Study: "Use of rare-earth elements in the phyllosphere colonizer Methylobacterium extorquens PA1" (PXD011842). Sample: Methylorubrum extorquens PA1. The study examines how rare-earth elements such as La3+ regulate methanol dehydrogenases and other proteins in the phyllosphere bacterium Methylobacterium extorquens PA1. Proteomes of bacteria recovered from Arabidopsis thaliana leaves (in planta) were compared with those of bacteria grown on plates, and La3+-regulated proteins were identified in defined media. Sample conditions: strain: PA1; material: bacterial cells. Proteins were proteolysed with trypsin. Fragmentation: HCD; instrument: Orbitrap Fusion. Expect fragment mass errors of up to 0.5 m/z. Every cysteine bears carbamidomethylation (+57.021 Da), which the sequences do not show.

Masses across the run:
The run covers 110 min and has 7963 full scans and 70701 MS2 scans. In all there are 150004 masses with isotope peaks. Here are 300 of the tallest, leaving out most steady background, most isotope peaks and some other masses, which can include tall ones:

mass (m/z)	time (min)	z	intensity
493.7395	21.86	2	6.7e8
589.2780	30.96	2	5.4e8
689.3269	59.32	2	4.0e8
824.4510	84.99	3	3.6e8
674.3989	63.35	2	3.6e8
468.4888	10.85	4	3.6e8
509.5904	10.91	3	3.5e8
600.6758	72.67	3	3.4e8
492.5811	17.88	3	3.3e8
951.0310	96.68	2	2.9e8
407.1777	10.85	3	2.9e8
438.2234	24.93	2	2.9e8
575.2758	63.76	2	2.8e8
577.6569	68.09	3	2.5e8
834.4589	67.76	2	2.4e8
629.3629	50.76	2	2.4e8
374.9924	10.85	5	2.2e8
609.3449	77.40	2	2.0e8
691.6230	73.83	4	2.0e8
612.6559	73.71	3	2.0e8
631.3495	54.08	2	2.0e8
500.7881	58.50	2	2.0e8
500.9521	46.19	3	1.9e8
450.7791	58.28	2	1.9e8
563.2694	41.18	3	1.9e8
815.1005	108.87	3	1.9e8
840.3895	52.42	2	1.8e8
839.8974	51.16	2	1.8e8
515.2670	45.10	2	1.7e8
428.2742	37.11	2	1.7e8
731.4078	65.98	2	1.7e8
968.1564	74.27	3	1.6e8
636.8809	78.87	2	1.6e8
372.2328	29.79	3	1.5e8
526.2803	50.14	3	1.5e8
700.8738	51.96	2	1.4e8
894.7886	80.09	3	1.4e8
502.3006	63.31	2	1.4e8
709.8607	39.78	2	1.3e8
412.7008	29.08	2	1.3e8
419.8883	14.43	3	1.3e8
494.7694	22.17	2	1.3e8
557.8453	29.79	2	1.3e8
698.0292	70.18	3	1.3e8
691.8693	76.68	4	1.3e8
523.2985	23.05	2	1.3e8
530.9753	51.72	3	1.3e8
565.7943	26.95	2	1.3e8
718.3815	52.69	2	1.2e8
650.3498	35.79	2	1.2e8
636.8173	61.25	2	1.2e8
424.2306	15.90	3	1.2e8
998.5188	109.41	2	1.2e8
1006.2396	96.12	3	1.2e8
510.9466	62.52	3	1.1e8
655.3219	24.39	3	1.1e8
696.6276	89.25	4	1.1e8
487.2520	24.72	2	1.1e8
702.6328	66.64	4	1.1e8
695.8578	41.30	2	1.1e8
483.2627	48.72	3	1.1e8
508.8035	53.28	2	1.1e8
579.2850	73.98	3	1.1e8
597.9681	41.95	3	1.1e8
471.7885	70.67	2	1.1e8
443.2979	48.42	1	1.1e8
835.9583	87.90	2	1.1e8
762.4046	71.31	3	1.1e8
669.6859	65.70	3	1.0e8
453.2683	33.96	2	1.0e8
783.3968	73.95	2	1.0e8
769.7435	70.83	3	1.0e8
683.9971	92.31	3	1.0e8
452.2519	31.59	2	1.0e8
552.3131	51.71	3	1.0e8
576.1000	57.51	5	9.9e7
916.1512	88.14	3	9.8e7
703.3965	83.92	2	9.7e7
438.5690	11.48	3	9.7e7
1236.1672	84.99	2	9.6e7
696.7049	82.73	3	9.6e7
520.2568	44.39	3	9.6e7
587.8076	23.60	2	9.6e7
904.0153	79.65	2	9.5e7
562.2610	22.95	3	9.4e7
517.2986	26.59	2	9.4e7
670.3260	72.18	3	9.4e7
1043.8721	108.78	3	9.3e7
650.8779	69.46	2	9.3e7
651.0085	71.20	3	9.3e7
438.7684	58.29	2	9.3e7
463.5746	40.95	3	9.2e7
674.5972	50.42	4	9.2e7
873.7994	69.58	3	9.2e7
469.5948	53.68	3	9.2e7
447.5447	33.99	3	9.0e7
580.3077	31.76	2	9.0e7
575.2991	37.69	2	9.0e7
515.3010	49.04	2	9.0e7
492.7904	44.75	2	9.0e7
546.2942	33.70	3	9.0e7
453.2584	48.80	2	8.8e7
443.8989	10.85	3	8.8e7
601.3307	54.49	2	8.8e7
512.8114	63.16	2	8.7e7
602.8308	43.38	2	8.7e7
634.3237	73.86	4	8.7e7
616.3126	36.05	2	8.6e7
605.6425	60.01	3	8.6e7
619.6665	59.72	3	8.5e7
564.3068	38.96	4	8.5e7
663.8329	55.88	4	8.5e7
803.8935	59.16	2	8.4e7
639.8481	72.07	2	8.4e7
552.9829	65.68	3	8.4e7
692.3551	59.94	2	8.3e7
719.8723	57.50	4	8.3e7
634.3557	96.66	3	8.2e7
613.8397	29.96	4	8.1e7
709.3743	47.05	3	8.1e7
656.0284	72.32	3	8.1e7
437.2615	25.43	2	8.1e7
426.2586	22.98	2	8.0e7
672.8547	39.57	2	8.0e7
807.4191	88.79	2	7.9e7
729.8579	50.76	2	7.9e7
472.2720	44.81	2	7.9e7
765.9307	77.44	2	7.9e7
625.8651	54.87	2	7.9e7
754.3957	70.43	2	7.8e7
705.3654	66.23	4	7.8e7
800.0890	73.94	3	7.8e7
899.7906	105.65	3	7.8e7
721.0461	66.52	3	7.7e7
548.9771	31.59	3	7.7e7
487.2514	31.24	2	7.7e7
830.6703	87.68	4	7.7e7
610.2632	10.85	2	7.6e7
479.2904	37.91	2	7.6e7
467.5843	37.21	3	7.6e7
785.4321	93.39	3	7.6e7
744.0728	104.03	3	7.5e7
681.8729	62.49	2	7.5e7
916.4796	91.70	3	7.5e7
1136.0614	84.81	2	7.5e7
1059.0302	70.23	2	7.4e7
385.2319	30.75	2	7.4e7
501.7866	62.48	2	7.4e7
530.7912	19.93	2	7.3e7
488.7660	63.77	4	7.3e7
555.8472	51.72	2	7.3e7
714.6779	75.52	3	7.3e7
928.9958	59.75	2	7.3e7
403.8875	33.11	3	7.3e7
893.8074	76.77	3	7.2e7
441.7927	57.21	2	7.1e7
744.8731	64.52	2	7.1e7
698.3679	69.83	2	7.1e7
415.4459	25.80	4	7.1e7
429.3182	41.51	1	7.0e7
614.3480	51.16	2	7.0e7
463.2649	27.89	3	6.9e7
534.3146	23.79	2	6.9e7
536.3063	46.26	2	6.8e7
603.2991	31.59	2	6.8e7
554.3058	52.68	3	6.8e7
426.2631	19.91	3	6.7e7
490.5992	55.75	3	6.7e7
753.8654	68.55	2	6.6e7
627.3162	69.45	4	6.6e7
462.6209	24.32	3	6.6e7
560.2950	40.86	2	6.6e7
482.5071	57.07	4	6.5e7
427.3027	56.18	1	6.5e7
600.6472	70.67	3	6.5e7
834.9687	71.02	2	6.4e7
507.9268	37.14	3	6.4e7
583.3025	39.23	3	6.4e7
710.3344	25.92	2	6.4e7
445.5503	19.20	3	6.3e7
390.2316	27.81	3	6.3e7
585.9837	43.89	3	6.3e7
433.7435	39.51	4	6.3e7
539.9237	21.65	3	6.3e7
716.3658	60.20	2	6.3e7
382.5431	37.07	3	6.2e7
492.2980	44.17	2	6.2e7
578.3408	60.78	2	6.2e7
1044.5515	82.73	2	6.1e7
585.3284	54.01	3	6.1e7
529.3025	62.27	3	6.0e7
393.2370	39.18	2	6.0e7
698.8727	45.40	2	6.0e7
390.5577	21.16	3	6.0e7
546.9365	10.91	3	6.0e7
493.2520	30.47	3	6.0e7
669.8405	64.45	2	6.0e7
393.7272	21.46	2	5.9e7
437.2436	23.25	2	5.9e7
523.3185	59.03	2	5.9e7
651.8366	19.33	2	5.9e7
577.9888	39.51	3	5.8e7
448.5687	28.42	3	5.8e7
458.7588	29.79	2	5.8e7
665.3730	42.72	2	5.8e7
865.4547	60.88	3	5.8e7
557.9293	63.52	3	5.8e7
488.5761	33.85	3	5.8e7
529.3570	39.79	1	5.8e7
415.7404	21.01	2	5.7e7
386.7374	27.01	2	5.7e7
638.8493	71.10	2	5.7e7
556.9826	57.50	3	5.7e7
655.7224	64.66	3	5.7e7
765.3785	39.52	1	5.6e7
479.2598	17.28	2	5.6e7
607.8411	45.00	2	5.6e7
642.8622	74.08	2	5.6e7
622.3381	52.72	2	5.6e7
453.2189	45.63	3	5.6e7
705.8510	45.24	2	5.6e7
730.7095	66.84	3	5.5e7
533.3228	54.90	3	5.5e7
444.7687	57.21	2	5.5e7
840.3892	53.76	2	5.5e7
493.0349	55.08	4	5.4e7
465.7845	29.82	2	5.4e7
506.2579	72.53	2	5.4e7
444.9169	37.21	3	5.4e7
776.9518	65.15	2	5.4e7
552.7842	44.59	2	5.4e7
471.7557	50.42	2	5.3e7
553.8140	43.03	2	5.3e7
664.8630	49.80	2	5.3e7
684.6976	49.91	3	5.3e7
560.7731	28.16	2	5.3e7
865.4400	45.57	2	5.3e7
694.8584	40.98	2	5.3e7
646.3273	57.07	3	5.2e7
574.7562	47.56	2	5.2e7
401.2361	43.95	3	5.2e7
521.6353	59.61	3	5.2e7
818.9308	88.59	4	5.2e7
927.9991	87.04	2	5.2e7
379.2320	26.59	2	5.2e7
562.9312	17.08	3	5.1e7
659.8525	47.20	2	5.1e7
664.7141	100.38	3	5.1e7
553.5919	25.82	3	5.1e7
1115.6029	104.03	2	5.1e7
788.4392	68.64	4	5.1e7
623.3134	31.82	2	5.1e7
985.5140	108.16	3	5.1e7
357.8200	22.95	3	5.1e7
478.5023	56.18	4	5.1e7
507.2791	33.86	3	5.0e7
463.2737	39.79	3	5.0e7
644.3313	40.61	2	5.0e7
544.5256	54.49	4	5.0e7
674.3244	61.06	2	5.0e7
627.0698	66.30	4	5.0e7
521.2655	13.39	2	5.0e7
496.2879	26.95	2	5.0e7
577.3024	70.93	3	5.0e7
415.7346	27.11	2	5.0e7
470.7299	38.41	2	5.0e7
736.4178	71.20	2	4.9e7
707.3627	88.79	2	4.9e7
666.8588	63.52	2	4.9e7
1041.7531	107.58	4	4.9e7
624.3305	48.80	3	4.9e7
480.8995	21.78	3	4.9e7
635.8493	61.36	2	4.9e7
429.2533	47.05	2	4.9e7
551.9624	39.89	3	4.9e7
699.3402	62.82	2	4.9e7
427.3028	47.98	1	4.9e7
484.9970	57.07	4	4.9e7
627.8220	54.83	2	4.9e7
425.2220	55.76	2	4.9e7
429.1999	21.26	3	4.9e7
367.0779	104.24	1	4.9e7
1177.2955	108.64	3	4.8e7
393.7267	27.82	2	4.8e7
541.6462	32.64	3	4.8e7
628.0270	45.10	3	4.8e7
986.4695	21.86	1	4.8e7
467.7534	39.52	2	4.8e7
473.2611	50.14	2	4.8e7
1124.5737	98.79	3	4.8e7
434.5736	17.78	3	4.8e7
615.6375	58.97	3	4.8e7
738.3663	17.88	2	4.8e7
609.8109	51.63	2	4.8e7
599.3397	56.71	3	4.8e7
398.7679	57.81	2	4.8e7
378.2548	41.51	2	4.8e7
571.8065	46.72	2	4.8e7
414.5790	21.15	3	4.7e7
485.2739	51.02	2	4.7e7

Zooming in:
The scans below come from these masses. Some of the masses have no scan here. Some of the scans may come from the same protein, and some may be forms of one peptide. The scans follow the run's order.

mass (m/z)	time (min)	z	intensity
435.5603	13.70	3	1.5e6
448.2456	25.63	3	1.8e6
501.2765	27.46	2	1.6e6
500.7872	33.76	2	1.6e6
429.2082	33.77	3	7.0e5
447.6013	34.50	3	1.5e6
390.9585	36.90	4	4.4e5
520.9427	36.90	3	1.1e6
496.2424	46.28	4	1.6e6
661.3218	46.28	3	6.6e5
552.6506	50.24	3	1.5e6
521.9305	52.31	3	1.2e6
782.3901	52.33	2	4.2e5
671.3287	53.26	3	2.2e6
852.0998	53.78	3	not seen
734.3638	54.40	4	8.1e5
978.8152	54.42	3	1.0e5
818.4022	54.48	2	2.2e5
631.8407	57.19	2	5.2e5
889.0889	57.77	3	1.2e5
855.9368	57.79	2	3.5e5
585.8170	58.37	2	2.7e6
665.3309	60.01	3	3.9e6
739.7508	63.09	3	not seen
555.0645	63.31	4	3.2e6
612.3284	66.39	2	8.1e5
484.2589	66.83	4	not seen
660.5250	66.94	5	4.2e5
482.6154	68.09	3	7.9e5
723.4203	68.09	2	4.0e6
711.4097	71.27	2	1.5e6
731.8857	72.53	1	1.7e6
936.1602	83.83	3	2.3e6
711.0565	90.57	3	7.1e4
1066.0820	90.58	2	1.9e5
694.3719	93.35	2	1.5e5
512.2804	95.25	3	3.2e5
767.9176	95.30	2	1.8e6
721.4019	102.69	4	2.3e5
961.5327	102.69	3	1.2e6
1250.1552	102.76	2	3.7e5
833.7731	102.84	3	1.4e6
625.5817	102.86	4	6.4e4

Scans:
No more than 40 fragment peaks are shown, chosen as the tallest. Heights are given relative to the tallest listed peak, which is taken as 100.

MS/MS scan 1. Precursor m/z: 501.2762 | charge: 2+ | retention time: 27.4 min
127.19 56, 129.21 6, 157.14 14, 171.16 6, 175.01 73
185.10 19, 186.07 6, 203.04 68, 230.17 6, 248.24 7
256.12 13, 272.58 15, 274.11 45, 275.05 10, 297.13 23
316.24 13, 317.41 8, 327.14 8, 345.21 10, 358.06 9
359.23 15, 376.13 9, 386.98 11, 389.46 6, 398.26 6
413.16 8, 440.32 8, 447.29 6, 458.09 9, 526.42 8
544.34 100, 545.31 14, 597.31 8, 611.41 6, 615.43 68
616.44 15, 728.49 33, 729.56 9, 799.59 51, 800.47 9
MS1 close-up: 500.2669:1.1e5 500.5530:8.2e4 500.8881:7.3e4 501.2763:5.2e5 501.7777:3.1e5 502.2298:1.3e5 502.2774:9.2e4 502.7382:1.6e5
Shortlist:
  AMALAPAQTK (confident)
Matched peaks: 129.21 y1-18, 175.01 a2, 185.10 b2-18, 203.04 b2, 230.17 y2-18, 248.24 y2, 256.12 b3-18, 272.58 y5^2, 274.11 b3, 358.06 y3-18, 359.23 a4 or y3-17, 376.13 y3, 386.98 b4, 440.32 b5-18, 447.29 y4, 458.09 b5, 526.42 y5-18, 544.34 y5, 545.31 y5 13C, 597.31 y6-18, 615.43 y6, 616.44 y6 13C, 728.49 y7, 729.56 y7 13C, 799.59 y8, 800.47 y8 13C

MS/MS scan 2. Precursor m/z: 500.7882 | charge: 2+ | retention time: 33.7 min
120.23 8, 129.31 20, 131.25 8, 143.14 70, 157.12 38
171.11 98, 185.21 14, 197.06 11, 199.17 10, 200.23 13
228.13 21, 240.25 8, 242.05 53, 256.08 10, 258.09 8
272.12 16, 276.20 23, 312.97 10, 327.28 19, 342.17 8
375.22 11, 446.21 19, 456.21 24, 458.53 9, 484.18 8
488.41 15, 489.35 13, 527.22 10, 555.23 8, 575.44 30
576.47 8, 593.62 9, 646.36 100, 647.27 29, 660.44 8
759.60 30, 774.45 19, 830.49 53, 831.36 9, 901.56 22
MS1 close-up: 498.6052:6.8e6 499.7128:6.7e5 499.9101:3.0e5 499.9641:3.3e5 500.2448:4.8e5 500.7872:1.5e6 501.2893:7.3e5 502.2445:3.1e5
Shortlist:
  VAAIAEAVEK (confident)
Matched peaks: 143.14 a2, 171.11 b2, 242.05 b3, 258.09 y2-18, 276.20 y2, 327.28 a4, 375.22 y3, 446.21 y4, 555.23 b6, 575.44 y5, 576.47 y5 13C, 646.36 y6, 647.27 y6 13C, 830.49 y8, 831.36 y8 13C, 901.56 y9

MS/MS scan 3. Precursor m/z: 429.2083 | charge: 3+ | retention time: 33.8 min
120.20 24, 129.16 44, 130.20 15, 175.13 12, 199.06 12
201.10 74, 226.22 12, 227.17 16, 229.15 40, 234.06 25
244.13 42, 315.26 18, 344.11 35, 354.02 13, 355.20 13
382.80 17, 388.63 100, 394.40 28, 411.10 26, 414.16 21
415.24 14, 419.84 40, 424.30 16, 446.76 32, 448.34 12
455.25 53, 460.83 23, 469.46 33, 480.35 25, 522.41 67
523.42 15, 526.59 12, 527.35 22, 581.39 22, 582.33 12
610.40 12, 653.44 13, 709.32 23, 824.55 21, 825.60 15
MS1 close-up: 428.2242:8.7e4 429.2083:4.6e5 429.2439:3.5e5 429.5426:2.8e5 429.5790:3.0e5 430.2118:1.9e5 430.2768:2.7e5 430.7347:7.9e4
Shortlist: not identified

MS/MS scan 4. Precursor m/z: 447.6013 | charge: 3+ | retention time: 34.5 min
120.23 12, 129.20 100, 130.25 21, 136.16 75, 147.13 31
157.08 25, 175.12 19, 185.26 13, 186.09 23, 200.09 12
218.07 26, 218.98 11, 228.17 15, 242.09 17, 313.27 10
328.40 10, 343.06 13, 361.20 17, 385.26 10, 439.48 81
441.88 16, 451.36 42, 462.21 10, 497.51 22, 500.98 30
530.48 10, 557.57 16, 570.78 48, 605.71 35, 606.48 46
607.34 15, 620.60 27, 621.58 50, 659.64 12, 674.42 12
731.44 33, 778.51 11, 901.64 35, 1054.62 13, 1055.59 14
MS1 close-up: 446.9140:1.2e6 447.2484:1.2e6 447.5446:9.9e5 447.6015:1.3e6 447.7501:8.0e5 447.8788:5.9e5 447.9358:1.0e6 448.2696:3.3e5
Shortlist:
  VGALVGGKDAAALAK (confident)
Matched peaks: 129.20 a2 or y1-18, 147.13 y1, 157.08 b2, 200.09 a3 or y2-18, 218.07 y2, 228.17 b3, 313.27 y3-18 or a4, 385.26 y4-17 or y8-18^2, 441.88 parent-18^3, 451.36 y10^2, 497.51 b6 or b12-17^2, 500.98 y11^2, 557.57 y12^2, 621.58 y14^2, 659.64 y7, 901.64 y10

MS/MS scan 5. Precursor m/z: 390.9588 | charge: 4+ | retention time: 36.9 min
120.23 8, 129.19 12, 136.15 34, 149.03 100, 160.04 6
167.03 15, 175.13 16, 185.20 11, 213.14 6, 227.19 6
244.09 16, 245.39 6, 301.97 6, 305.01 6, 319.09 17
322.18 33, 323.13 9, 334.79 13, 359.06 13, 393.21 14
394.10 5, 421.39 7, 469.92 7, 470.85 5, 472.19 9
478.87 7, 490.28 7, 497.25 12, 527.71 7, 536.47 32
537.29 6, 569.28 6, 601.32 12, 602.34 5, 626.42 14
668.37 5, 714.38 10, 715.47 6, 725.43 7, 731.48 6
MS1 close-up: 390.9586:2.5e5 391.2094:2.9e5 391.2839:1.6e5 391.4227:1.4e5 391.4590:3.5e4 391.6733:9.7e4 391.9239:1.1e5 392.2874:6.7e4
Shortlist:
  SRLDELKNDPAFR (confident)
Matched peaks: 120.23 Imm-F, 175.13 y1, 227.19 b2-17, 244.09 b2, 322.18 y2, 393.21 y3, 394.10 y3 13C, 472.19 b4 or y4-18, 478.87 b8^2, 490.28 y4, 536.47 b9^2, 601.32 b5, 602.34 b5 13C, 714.38 b6, 715.47 b6 13C

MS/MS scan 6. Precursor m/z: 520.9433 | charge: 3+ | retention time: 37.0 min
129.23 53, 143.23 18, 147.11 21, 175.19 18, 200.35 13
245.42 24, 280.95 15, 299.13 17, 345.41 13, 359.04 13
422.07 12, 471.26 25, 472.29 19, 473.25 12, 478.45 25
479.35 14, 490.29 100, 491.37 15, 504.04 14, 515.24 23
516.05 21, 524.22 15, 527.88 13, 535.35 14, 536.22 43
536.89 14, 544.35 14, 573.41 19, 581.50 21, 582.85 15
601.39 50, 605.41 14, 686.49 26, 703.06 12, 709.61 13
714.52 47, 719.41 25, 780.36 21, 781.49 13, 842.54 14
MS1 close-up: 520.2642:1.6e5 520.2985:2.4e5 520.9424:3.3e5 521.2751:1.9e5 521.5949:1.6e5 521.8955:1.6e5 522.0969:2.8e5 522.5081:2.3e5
The same neutral mass as scan 5, in a different charge state and at about the same time. Shared peaks include that scan's b5, b6, b9^2, y1 and y4.
Shortlist:
  SRLDELKNDPAFR (confident)
Matched peaks: 175.19 y1, 422.07 b7^2, 490.29 y4, 491.37 y4 13C, 515.24 parent-18^3, 536.22 b9^2, 573.41 a5, 601.39 b5, 605.41 y5, 714.52 b6, 719.41 y6, 842.54 b7

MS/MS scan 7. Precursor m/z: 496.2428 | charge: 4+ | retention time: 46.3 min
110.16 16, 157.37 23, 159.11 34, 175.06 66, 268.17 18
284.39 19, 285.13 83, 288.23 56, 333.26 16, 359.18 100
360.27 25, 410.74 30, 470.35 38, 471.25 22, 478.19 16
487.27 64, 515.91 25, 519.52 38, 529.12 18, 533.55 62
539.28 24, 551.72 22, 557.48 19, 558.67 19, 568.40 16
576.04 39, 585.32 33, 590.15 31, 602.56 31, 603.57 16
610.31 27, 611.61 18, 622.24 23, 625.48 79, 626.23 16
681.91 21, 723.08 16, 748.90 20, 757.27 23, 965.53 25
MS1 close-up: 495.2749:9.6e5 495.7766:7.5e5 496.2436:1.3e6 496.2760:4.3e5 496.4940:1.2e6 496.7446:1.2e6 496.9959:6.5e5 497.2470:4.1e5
Shortlist:
  FHGGGTAWNHIAMDQAIR (confident)
Matched peaks: 110.16 Imm-H, 159.11 Imm-W, 175.06 y1, 285.13 b2, 288.23 y2, 359.18 y3, 360.27 y3 13C, 487.27 y4, 533.55 b10^2, 539.28 b6-18, 590.15 b11^2, 610.31 b7-18, 625.48 b12^2, 681.91 b13-18^2

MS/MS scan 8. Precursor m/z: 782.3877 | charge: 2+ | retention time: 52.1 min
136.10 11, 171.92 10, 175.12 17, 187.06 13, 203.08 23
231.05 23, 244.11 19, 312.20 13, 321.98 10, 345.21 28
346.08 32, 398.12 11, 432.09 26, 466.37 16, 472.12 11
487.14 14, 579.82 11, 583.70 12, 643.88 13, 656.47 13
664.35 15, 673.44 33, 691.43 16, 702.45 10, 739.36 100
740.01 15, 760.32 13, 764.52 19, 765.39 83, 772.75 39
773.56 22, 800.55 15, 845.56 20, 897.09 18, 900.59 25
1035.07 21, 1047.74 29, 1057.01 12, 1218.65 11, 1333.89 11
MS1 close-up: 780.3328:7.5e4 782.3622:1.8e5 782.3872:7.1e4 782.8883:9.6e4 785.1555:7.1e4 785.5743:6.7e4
Shortlist:
  TEDGNFQVQLSTPK (confident)
Matched peaks: 203.08 a2, 231.05 b2, 244.11 y2, 345.21 y3, 346.08 b3, 432.09 y4, 656.47 y6-17, 664.35 b6, 673.44 y6, 900.59 y8, 1047.74 y9, 1218.65 y11, 1333.89 y12

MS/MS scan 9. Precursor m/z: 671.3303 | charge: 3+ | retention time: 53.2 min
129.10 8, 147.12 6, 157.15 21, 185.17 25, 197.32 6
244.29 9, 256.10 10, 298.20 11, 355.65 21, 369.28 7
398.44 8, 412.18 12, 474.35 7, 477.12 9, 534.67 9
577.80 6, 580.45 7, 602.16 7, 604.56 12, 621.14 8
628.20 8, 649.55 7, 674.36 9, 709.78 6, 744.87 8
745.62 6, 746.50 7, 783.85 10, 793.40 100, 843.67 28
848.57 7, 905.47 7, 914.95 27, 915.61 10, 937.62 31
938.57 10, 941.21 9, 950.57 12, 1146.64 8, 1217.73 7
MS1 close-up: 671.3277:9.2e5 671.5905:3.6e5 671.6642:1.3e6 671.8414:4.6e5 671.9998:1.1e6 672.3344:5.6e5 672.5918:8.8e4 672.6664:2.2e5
Shortlist:
  IAAATPAEAAAHPTWSMGMK (probable)
Matched peaks: 147.12 y1, 157.15 a2, 185.17 b2, 256.10 b3, 577.80 b13-18^2, 783.85 y15-18^2, 843.67 y16^2, 905.47 y18-18^2, 937.62 y8, 941.21 y19-18^2

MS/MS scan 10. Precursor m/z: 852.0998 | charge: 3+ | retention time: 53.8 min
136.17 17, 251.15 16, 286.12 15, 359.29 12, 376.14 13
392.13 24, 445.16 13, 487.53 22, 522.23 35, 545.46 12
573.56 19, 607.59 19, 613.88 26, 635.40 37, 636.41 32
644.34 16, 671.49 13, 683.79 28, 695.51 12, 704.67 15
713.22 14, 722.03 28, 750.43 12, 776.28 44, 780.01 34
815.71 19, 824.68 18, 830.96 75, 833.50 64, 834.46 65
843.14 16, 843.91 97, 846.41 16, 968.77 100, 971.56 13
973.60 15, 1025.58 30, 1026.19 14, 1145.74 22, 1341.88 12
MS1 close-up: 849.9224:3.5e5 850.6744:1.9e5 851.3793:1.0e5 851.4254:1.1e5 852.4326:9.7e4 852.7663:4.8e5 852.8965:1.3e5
Shortlist:
  IDYINPHATSTPVGDDKEIEAIR (probable)
Matched peaks: 136.17 Imm-Y, 359.29 y3, 392.13 b3, 487.53 y8^2, 573.56 y10^2, 607.59 b11^2, 613.88 y17^3 or y11-18^2, 671.49 y12^2, 722.03 y13^2 or y20^3, 776.28 y21^3, 846.41 parent-18^3, 968.77 y18^2, 973.60 y8, 1025.58 b9 or y19^2, 1145.74 y10, 1341.88 y12

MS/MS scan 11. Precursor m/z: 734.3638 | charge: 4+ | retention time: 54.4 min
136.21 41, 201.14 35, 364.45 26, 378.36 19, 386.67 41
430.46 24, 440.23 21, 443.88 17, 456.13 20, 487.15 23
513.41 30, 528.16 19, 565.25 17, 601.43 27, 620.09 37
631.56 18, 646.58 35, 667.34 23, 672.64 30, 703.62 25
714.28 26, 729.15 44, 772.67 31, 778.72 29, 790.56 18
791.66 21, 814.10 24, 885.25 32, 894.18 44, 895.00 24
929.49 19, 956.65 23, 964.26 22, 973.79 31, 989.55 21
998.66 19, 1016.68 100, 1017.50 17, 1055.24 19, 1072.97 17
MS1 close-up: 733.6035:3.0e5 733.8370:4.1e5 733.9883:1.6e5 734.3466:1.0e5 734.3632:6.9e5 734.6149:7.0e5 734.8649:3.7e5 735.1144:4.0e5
Shortlist:
  IRGVNYSISSACATSNHCIGNAAEIIR (probable)
Matched peaks: 136.21 Imm-Y, 201.14 y3^2, 601.43 y5, 620.09 y17^3, 672.64 y6, 703.62 b6, 778.72 y14^2, 790.56 b7, 814.10 y15^2, 894.18 y16^2, 929.49 y17^2, 956.65 y9, 964.26 y18-18^2, 1016.68 y19^2, 1072.97 y20^2

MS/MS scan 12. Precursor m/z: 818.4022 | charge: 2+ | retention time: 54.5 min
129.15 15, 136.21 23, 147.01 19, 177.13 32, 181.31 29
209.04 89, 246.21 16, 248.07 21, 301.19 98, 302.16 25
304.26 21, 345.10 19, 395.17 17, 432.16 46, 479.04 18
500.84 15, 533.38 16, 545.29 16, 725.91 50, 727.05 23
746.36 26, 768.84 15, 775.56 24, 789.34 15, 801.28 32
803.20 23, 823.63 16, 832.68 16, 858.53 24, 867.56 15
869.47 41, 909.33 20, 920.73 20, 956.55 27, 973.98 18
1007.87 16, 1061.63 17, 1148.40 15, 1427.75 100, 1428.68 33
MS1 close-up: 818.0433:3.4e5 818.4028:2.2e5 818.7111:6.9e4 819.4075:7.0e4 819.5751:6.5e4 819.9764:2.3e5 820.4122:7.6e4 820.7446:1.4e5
Shortlist:
  HAPEDVEEALAIDAR (possible)
Matched peaks: 181.31 a2, 209.04 b2, 246.21 y2, 545.29 y5, 858.53 y8, 1427.75 y13, 1428.68 y13 13C

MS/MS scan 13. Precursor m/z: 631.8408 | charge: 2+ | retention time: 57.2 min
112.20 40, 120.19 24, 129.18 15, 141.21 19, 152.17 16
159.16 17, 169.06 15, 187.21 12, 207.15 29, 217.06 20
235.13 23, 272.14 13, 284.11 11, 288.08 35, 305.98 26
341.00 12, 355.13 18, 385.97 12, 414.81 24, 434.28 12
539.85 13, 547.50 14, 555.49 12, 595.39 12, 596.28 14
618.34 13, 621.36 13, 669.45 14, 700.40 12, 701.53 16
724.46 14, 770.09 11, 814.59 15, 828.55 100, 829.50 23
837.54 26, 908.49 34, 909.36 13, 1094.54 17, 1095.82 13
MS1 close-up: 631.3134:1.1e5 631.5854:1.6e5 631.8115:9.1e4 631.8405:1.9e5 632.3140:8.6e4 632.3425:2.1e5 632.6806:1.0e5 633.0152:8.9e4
Shortlist:
  FSAEPLALSATR (confident)
Matched peaks: 207.15 a2, 217.06 b2-18, 235.13 b2, 288.08 b3-18, 414.81 y8^2, 434.28 y4, 547.50 y5, 618.34 y6, 828.55 y8, 829.50 b8

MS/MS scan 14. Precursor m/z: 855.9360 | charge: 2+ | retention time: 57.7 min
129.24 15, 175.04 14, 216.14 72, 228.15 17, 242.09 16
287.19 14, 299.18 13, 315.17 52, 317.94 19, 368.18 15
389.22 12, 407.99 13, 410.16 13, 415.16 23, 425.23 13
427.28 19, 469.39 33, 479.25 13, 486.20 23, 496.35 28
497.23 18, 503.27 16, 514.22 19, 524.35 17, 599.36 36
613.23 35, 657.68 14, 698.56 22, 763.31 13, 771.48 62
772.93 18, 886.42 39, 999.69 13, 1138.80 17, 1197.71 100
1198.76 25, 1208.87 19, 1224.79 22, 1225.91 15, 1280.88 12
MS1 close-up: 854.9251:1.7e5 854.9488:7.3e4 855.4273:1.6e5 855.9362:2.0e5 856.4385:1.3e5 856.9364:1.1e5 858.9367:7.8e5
Shortlist:
  SQVAGAPTIDPEGVVDR (confident)
Matched peaks: 175.04 y1, 216.14 b2, 287.19 a3, 315.17 b3, 368.18 b4-18, 389.22 y3, 415.16 a5, 425.23 b5-18, 486.20 a6, 496.35 b6-18, 514.22 b6, 599.36 y11^2, 771.48 y7, 886.42 y8, 999.69 y9, 1197.71 y11, 1198.76 y11 13C

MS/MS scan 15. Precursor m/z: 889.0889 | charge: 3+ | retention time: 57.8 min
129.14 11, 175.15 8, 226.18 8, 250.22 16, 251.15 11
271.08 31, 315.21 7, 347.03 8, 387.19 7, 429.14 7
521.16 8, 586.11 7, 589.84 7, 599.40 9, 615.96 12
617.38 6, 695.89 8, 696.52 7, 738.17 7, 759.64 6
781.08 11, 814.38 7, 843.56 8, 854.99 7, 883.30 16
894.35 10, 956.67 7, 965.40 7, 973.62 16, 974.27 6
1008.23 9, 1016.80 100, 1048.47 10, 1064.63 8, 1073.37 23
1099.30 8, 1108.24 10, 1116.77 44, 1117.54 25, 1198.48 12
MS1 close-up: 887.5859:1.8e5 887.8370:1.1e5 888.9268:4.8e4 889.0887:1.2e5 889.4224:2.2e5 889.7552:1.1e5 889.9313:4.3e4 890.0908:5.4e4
Compared with scan 11, the neutral mass is about 269.18 Da lighter. The peaks in common include that scan's y9, y15^2, y16^2, y19^2 and y20^2. Shifted by that mass: that scan's b7 to 521.16 (b5 here).
Shortlist:
  GVNYSISSACATSNHCIGNAAEIIR (probable)
Matched peaks: 129.14 a2, 175.15 y1, 271.08 b3, 521.16 b5, 617.38 b6-17, 814.38 y15^2, 843.56 y8, 883.30 parent-18^3, 894.35 y16^2, 956.67 y9, 1016.80 y19^2, 1073.37 y20^2, 1116.77 y21^2 or y10, 1198.48 y22^2

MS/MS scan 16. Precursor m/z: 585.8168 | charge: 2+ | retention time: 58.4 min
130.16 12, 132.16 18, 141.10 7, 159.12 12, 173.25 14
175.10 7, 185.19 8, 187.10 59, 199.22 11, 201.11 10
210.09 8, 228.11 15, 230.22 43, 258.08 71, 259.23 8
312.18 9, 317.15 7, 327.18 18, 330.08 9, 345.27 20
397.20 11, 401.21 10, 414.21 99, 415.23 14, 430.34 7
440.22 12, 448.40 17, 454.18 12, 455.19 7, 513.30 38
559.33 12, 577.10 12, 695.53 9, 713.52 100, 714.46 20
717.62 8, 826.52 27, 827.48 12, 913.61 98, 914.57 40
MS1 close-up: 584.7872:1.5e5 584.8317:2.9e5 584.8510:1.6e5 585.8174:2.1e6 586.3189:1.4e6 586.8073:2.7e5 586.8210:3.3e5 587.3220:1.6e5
Shortlist:
  AWSLEAVPAAR (confident)
Matched peaks: 159.12 Imm-W, 175.10 y1, 228.11 y2-18, 230.22 a2, 258.08 b2, 327.18 b3-18, 345.27 b3, 397.20 y4-17, 414.21 y4, 415.23 y4 13C, 430.34 a4, 440.22 b4-18, 448.40 y9-18^2, 513.30 y5, 559.33 a5, 577.10 parent-18^2, 713.52 y7, 714.46 y7 13C, 826.52 y8, 827.48 y8 13C, 913.61 y9, 914.57 y9 13C

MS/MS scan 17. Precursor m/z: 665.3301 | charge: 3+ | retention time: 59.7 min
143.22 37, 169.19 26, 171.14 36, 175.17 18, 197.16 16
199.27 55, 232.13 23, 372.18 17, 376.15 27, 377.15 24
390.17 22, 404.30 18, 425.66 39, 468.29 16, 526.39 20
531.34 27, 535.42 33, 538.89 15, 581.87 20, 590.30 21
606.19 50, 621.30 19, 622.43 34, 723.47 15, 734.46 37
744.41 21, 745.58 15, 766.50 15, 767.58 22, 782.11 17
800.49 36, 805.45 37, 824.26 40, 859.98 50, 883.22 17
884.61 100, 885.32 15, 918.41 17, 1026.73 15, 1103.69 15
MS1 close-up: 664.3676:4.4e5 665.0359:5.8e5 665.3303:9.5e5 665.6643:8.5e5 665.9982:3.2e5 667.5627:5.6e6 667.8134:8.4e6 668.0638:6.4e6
Shortlist:
  ILPVDSEHNALAQAMGDGR (confident)
Matched peaks: 175.17 y1, 199.27 a2, 232.13 y2, 404.30 y4, 535.42 y5, 538.89 b10^2, 590.30 y17^3, 606.19 y6, 734.46 y7, 805.45 y8, 824.26 b16^2, 884.61 y17^2, 918.41 y9, 1103.69 y11

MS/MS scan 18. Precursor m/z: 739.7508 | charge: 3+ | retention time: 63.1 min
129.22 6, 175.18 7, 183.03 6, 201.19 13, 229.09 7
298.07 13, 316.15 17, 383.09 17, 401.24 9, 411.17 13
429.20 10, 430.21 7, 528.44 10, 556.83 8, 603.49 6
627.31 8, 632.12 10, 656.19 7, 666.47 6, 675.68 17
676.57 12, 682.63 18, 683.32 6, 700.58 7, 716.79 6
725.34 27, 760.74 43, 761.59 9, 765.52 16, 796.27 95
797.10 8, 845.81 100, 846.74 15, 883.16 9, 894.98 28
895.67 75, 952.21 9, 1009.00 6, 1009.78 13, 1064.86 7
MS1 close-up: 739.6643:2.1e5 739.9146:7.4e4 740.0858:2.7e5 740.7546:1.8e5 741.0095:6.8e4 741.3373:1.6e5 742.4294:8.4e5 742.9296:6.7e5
Shortlist:
  EADIVVAAVSGAAGLKPTHAALR (confident)
Matched peaks: 175.18 y1, 201.19 b2, 316.15 b3, 401.24 a4, 411.17 b4-18, 429.20 b4, 528.44 b5, 603.49 y12^2, 627.31 b6, 632.12 y13^2, 666.47 y14-18^2, 675.68 y14^2, 725.34 y15^2, 760.74 y16^2, 765.52 y7, 796.27 y17^2, 845.81 y18^2, 894.98 y19^2 or b19^2, 1009.00 y21^2

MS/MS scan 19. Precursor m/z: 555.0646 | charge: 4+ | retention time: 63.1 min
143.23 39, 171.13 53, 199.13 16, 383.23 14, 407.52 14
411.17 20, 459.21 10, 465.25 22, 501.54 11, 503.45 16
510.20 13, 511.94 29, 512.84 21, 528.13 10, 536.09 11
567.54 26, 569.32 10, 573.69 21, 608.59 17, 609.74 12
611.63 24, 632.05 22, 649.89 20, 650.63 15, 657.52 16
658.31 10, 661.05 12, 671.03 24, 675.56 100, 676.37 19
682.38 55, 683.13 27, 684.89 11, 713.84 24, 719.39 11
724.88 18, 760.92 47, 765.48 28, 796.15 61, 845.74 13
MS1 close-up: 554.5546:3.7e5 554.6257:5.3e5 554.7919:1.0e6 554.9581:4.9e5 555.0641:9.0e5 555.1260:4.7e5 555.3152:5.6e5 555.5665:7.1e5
The same neutral mass as scan 18, in a different charge state and at about the same time. Shared peaks include scan 18's b5, y7, y13^2, y14^2, y15^2, y16^2, y17^2 and y18^2.
Shortlist:
  EADIVVAAVSGAAGLKPTHAALR (probable)
Matched peaks: 383.23 y7^2, 411.17 b4-18, 510.20 b5-18, 528.13 b5, 632.05 y13^2, 675.56 y14^2, 724.88 y15^2, 760.92 y16^2, 765.48 y7, 796.15 y17^2, 845.74 y18^2

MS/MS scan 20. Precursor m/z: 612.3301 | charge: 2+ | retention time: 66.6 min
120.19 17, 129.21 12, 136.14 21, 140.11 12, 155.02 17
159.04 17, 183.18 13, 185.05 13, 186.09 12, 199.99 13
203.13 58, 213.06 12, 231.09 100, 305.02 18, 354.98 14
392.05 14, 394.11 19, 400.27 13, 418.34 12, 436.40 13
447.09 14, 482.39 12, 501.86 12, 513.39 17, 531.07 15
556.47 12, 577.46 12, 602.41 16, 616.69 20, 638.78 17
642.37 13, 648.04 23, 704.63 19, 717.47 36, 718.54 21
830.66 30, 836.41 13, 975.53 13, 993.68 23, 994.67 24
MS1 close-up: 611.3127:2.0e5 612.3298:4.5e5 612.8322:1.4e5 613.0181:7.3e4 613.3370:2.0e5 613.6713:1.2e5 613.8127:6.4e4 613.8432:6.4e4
Shortlist:
  TEYLDAIISAK (confident)
Matched peaks: 129.21 y1-18, 136.14 Imm-Y, 203.13 a2, 213.06 b2-18, 231.09 b2, 305.02 y3, 394.11 b3, 400.27 y4-18, 418.34 y4, 513.39 y5-18, 602.41 y6, 717.47 y7, 718.54 y7 13C, 830.66 y8, 975.53 y9-18, 993.68 y9

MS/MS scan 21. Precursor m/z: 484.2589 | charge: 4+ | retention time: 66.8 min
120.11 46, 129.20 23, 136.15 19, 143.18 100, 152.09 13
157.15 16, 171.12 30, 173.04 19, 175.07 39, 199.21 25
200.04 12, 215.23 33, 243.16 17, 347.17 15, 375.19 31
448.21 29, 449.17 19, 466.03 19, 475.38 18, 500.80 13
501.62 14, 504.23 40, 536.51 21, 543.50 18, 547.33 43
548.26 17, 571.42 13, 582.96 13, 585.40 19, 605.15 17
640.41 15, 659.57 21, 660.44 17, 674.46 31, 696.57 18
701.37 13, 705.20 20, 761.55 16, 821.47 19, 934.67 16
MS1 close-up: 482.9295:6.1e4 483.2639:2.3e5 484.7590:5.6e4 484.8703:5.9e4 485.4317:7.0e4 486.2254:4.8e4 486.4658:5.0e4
Shortlist:
  GLELIEAHHLFGIEAER (confident)
Matched peaks: 120.11 Imm-F, 143.18 a2, 157.15 y1-18, 171.12 b2, 175.07 y1, 375.19 y3, 500.80 b9^2, 504.23 y4, 536.51 y9^2, 605.15 y10^2, 640.41 y11^2, 659.57 b12^2, 674.46 y6, 705.20 y12^2, 761.55 y13^2, 821.47 y7

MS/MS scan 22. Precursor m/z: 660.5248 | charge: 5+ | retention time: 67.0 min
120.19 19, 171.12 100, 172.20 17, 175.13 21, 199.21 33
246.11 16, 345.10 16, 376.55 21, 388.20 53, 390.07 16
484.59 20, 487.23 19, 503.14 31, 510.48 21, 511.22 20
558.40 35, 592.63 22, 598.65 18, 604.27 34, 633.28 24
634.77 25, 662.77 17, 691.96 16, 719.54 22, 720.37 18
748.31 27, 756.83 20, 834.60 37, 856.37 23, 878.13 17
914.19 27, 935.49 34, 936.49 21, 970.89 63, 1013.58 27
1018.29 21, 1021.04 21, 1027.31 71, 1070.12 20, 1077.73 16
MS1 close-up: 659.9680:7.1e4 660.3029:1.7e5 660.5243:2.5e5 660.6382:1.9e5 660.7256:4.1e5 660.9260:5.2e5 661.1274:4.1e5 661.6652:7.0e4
Shortlist:
  VVGGLDAAIAHIEAN[+0.9840]GSHHTDAIITDDTDAAAR (likely)
Matched peaks: 171.12 a2, 175.13 y1, 199.21 b2, 246.11 y2, 388.20 y4, 503.14 y5 or b11^2, 604.27 y6, 719.54 y7, 834.60 y8, 935.49 y9, 936.49 y9 13C, 1027.31 y20^2

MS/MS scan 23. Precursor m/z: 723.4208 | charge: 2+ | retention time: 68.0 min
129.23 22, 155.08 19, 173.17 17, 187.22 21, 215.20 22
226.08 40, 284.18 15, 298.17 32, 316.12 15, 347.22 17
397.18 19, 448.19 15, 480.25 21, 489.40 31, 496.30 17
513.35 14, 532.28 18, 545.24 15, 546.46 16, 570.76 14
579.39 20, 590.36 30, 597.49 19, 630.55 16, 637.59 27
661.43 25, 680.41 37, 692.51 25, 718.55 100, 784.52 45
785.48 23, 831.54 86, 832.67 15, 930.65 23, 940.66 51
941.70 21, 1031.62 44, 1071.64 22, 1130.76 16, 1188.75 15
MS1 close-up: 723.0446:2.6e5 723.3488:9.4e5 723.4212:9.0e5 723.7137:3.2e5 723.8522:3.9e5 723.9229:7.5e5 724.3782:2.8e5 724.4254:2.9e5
Shortlist:
  TLTVTVLGATGSIGR (confident)
Matched peaks: 187.22 a2, 215.20 b2, 298.17 b3-18, 316.12 b3, 397.18 b4-18, 489.40 y5, 590.36 y6, 597.49 b6-18, 661.43 y7, 718.55 y8, 831.54 y9, 832.67 y9 13C, 930.65 y10, 1031.62 y11, 1130.76 y12

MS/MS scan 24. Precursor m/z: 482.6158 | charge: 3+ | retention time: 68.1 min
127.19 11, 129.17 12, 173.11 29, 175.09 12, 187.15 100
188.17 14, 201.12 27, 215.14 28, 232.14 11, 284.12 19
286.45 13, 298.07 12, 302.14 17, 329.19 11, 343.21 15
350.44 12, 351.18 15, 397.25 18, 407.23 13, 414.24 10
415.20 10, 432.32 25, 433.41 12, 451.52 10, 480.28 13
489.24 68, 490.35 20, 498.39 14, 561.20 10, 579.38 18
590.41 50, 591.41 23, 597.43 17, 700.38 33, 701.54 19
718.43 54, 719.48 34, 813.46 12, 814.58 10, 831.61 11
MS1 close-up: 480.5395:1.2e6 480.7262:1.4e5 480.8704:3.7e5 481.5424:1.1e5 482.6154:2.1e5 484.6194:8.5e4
The same neutral mass as scan 23, at another charge and at about the same time. The peaks in common include that scan's b2, y5, y6, y8 and y9.
Shortlist:
  TLTVTVLGATGSIGR (confident)
Matched peaks: 173.11 y3^2, 175.09 y1, 187.15 a2, 215.14 b2, 232.14 y2, 397.25 b4-18, 414.24 y4-18, 415.20 b4, 432.32 y4, 489.24 y5, 490.35 y5 13C, 590.41 y6, 591.41 y6 13C, 597.43 b6-18, 718.43 y8, 813.46 y9-18, 831.61 y9

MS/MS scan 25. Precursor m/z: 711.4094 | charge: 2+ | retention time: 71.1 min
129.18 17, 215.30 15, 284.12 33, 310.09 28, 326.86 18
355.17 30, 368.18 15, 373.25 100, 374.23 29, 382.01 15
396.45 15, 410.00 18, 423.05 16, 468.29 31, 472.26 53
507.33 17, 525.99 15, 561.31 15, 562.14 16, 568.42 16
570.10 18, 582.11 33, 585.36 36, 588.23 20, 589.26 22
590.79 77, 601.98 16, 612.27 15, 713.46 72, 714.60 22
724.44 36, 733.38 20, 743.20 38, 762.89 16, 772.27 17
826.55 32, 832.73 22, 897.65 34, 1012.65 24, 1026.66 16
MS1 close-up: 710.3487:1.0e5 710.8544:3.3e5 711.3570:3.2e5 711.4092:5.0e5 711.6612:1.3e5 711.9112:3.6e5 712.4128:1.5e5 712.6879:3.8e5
Shortlist:
  AGLPADAIQLVPTR (confident)
Matched peaks: 129.18 b2, 373.25 y3, 374.23 y3 13C, 472.26 y4, 507.33 b6-18, 568.42 y5-17 or a7, 585.36 y5, 590.79 y11^2, 713.46 y6, 714.60 y6 13C, 826.55 y7, 897.65 y8, 1012.65 y9

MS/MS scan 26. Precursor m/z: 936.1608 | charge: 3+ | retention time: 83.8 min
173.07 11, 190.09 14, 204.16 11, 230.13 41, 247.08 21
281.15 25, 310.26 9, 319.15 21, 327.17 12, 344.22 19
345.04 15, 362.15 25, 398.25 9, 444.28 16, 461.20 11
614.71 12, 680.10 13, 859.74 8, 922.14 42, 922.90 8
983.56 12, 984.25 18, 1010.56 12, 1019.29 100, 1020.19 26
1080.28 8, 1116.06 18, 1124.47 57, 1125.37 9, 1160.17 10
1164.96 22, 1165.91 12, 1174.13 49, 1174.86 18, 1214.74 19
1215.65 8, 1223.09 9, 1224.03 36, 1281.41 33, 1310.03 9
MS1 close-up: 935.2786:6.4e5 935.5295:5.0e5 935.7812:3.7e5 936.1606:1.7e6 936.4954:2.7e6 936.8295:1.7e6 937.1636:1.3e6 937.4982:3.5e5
Shortlist: unidentified

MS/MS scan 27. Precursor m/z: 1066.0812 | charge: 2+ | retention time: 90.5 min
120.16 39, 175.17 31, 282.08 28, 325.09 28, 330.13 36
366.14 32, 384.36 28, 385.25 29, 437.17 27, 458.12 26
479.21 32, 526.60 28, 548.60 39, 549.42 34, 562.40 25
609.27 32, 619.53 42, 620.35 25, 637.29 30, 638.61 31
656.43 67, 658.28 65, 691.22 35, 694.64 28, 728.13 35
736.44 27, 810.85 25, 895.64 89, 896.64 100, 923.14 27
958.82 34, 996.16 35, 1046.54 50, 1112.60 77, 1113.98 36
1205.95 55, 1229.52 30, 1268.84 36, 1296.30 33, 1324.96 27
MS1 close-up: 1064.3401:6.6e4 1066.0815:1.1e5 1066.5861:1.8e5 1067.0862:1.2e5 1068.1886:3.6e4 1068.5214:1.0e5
Shortlist:
  SLFFAAVQGVSEPAAPTALVR (probable)
Matched peaks: 120.16 Imm-F, 175.17 y1, 330.13 b3-18, 458.12 y4, 637.29 b6, 656.43 y6, 736.44 b7, 895.64 y9

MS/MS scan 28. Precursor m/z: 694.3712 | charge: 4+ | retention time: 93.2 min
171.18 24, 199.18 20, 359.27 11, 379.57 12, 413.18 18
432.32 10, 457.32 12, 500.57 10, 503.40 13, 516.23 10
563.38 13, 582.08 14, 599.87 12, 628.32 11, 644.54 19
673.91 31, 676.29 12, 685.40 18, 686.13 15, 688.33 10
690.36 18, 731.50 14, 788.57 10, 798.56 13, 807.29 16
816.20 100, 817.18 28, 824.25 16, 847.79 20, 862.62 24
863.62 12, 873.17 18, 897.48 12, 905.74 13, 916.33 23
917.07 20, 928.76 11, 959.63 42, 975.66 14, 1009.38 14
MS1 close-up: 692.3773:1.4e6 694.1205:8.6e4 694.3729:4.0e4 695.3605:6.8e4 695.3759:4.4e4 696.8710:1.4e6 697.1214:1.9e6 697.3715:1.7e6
Shortlist:
  VVISGMGIVSSIGNNTGEVLDSLREAR via the M+1 peak (likely)
Matched peaks: 171.18 a2, 199.18 b2, 644.54 y5 or b7, 731.50 y6, 816.20 y15^2, 916.33 y17^2, 959.63 y8, 1009.38 y19^2

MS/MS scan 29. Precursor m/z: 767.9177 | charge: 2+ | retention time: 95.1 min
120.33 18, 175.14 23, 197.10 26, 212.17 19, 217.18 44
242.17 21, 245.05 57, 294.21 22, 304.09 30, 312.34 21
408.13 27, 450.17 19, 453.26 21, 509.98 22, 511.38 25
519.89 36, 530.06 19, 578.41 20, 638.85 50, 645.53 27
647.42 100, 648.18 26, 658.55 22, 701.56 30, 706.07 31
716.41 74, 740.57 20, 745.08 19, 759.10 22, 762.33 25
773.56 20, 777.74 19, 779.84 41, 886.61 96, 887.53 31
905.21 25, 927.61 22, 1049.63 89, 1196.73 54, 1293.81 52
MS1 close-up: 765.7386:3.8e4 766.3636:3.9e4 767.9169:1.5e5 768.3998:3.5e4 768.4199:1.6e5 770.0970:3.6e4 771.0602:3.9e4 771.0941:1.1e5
Shortlist:
  GAIPFYGIAELVER (confident)
Matched peaks: 120.33 Imm-F, 175.14 y1, 242.17 b3, 304.09 y2, 645.53 y5, 647.42 y11^2, 716.41 y6, 759.10 parent-18^2, 886.61 y8, 887.53 y8 13C, 1049.63 y9, 1196.73 y10, 1293.81 y11

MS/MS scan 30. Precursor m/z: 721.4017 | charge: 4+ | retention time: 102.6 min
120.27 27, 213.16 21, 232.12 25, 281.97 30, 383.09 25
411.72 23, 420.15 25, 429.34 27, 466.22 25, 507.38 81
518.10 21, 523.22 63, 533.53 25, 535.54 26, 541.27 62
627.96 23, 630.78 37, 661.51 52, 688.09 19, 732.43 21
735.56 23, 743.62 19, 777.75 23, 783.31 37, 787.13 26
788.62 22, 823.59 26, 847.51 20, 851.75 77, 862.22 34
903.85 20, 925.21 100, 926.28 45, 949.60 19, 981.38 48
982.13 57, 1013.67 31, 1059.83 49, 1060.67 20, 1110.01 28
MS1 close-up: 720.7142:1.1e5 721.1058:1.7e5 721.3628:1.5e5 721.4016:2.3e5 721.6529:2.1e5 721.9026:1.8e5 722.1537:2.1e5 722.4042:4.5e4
Shortlist:
  ISVPLGVVGVIFESRPNVTADAGALCLK (confident)
Matched peaks: 120.27 Imm-F, 420.15 y3, 518.10 b11^2, 533.53 y4, 661.51 y6, 688.09 y19^3, 732.43 y7, 743.62 y14^2, 777.75 b15^2, 787.13 y15^2, 847.51 y8, 851.75 y16^2, 862.22 y25^3, 925.21 y17^2, 981.38 y18^2, 1059.83 y20^2

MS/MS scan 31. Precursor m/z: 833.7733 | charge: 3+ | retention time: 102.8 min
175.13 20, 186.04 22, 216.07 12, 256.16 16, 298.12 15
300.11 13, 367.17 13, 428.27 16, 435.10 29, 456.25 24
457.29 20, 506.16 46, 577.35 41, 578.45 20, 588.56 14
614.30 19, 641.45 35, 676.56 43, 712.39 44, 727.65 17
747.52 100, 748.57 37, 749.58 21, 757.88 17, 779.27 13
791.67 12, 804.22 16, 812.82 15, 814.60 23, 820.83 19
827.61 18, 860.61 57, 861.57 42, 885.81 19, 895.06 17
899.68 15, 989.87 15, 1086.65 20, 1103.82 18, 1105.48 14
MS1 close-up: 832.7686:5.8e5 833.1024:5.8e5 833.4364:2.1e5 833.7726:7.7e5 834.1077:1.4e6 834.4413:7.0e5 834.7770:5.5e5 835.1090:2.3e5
Shortlist:
  AALAEGGAAPTVMNAANEIAVAAFIR (confident)
Matched peaks: 175.13 y1, 256.16 b3, 428.27 a5, 456.25 b5, 506.16 y4, 577.35 y5, 578.45 y5 13C, 641.45 b8, 676.56 y6, 712.39 b9, 747.52 y7, 748.57 y7 13C, 820.83 b18^2, 860.61 y8, 1086.65 y10-17

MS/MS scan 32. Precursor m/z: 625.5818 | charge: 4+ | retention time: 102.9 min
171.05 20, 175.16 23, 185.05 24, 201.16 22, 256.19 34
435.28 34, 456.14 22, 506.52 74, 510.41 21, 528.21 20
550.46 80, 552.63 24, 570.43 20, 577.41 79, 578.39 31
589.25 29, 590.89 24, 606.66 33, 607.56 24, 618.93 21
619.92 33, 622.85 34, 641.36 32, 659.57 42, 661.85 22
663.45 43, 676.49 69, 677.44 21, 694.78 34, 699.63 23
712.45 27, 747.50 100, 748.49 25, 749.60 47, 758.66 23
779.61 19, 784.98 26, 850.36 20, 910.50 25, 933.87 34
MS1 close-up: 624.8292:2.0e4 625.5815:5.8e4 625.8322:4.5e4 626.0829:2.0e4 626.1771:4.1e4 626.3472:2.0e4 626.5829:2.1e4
The same neutral mass as scan 31, at another charge and at about the same time. Recurring here: that scan's b3, b8, b9, y1, y4, y5, y6 and y7.
Shortlist:
  AALAEGGAAPTVMNAANEIAVAAFIR (confident)
Matched peaks: 175.16 y1, 256.19 b3, 435.28 y3, 506.52 y4, 552.63 y10^2, 570.43 b7, 577.41 y5, 578.39 y5 13C, 618.93 b14-18^2, 641.36 b8, 663.45 b15^2, 676.49 y6, 677.44 y6 13C, 712.45 b9, 747.50 y7, 748.49 y7 13C, 910.50 b11

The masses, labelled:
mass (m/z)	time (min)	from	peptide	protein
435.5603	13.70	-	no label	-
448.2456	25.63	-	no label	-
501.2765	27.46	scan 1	AMALAPAQTK	proA
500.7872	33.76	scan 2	VAAIAEAVEK	proA
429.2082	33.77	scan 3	no label	-
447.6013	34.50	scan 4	VGALVGGKDAAALAK	dxr
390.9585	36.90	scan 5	SRLDELKNDPAFR	Uncharacterized protein (A0A1S1P6Y5)
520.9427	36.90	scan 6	SRLDELKNDPAFR	Uncharacterized protein (A0A1S1P6Y5)
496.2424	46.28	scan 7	FHGGGTAWNHIAMDQAIR	3-oxoacyl-[acyl-carrier-protein] synthase 1 (A0A1S1P8F4)
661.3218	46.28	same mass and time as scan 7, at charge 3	FHGGGTAWNHIAMDQAIR	3-oxoacyl-[acyl-carrier-protein] synthase 1 (A0A1S1P8F4)
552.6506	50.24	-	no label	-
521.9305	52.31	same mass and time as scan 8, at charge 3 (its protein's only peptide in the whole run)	TEDGNFQVQLSTPK	Organic hydroperoxide resistance protein (A0AAX3W8M6) (rests on one peptide)
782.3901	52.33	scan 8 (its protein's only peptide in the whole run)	TEDGNFQVQLSTPK	Organic hydroperoxide resistance protein (A0AAX3W8M6) (rests on one peptide)
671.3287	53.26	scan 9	IAAATPAEAAAHPTWSMGMK	dxr
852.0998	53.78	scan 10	IDYINPHATSTPVGDDKEIEAIR	3-oxoacyl-[acyl-carrier-protein] synthase 1 (A0A1S1P8F4)
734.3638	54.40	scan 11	IRGVNYSISSACATSNHCIGNAAEIIR	3-oxoacyl-[acyl-carrier-protein] synthase 1 (A0A1S1P8F4)
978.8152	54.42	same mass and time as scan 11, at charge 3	IRGVNYSISSACATSNHCIGNAAEIIR	3-oxoacyl-[acyl-carrier-protein] synthase 1 (A0A1S1P8F4)
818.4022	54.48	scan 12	HAPEDVEEALAIDAR (uncertain)	a variant or close relative of dxr, if the peptide is right
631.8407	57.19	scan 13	FSAEPLALSATR	Murein endopeptidase K (B7KQQ2)
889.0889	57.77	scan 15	GVNYSISSACATSNHCIGNAAEIIR	3-oxoacyl-[acyl-carrier-protein] synthase 1 (A0A1S1P8F4)
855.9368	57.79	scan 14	SQVAGAPTIDPEGVVDR	3-oxoacyl-[acyl-carrier-protein] synthase 1 (A0A1S1P8F4)
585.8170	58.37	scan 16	AWSLEAVPAAR	dxr
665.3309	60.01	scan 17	ILPVDSEHNALAQAMGDGR	dxr
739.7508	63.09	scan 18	EADIVVAAVSGAAGLKPTHAALR	dxr
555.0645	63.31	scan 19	EADIVVAAVSGAAGLKPTHAALR	dxr
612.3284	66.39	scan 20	TEYLDAIISAK	proA
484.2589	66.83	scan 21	GLELIEAHHLFGIEAER	dxr
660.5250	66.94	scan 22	VVGGLDAAIAHIEAN[+0.9840]GSHHTDAIITDDTDAAAR (uncertain)	proA, if the peptide is right
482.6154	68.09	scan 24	TLTVTVLGATGSIGR	dxr
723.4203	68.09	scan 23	TLTVTVLGATGSIGR	dxr
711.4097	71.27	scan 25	AGLPADAIQLVPTR	proA
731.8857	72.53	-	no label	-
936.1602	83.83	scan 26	no label	-
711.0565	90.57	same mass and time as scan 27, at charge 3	SLFFAAVQGVSEPAAPTALVR	Murein endopeptidase K (B7KQQ2)
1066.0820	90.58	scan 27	SLFFAAVQGVSEPAAPTALVR	Murein endopeptidase K (B7KQQ2)
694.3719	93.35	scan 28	VVISGMGIVSSIGNNTGEVLDSLREAR via the M+1 peak (uncertain)	3-oxoacyl-[acyl-carrier-protein] synthase 1 (A0A1S1P8F4), if the peptide is right
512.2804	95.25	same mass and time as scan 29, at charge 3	GAIPFYGIAELVER	dxr
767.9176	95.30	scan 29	GAIPFYGIAELVER	dxr
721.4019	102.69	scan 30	ISVPLGVVGVIFESRPNVTADAGALCLK	proA
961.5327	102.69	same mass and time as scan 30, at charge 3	ISVPLGVVGVIFESRPNVTADAGALCLK	proA
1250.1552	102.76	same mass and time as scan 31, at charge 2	AALAEGGAAPTVMNAANEIAVAAFIR	dxr
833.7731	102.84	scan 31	AALAEGGAAPTVMNAANEIAVAAFIR	dxr
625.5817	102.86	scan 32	AALAEGGAAPTVMNAANEIAVAAFIR	dxr

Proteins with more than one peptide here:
- Scans 1, 2, 20, 25 and 30: 5 peptides of Gamma-glutamyl phosphate reductase (proA, A9W6Q2, Methylorubrum extorquens). These scans cover residues 33-42, 91-100, 126-153, 184-197 and 326-336 of its 432 residues. Scan 22 may belong here too.
- Scans 4, 9, 16, 17, 18, 19, 21, 23, 24, 29, 31 and 32: 9 peptides of 1-deoxy-D-xylulose 5-phosphate reductoisomerase (dxr, A0A2N9ASX5, Methylorubrum extorquens). These scans cover residues 2-16, 31-45, 91-113, 144-162, 186-205, 217-233, 312-351 and 379-389 of its 392 residues. Scan 12 may belong here too.
- Scans 7, 10, 11, 14 and 15: 5 peptides of 3-oxoacyl-[acyl-carrier-protein] synthase 1 (BK022_06490, A0A1S1P8F4, Methylorubrum extorquens). These scans cover residues 46-62, 67-84, 150-176 and 291-313 of its 408 residues. Scan 28 may belong here too.
- Scans 13 and 27: 2 peptides of Murein endopeptidase K (Mchl_2978, B7KQQ2, Methylorubrum extorquens). These scans cover residues 423-443 and 472-483 of its 496 residues.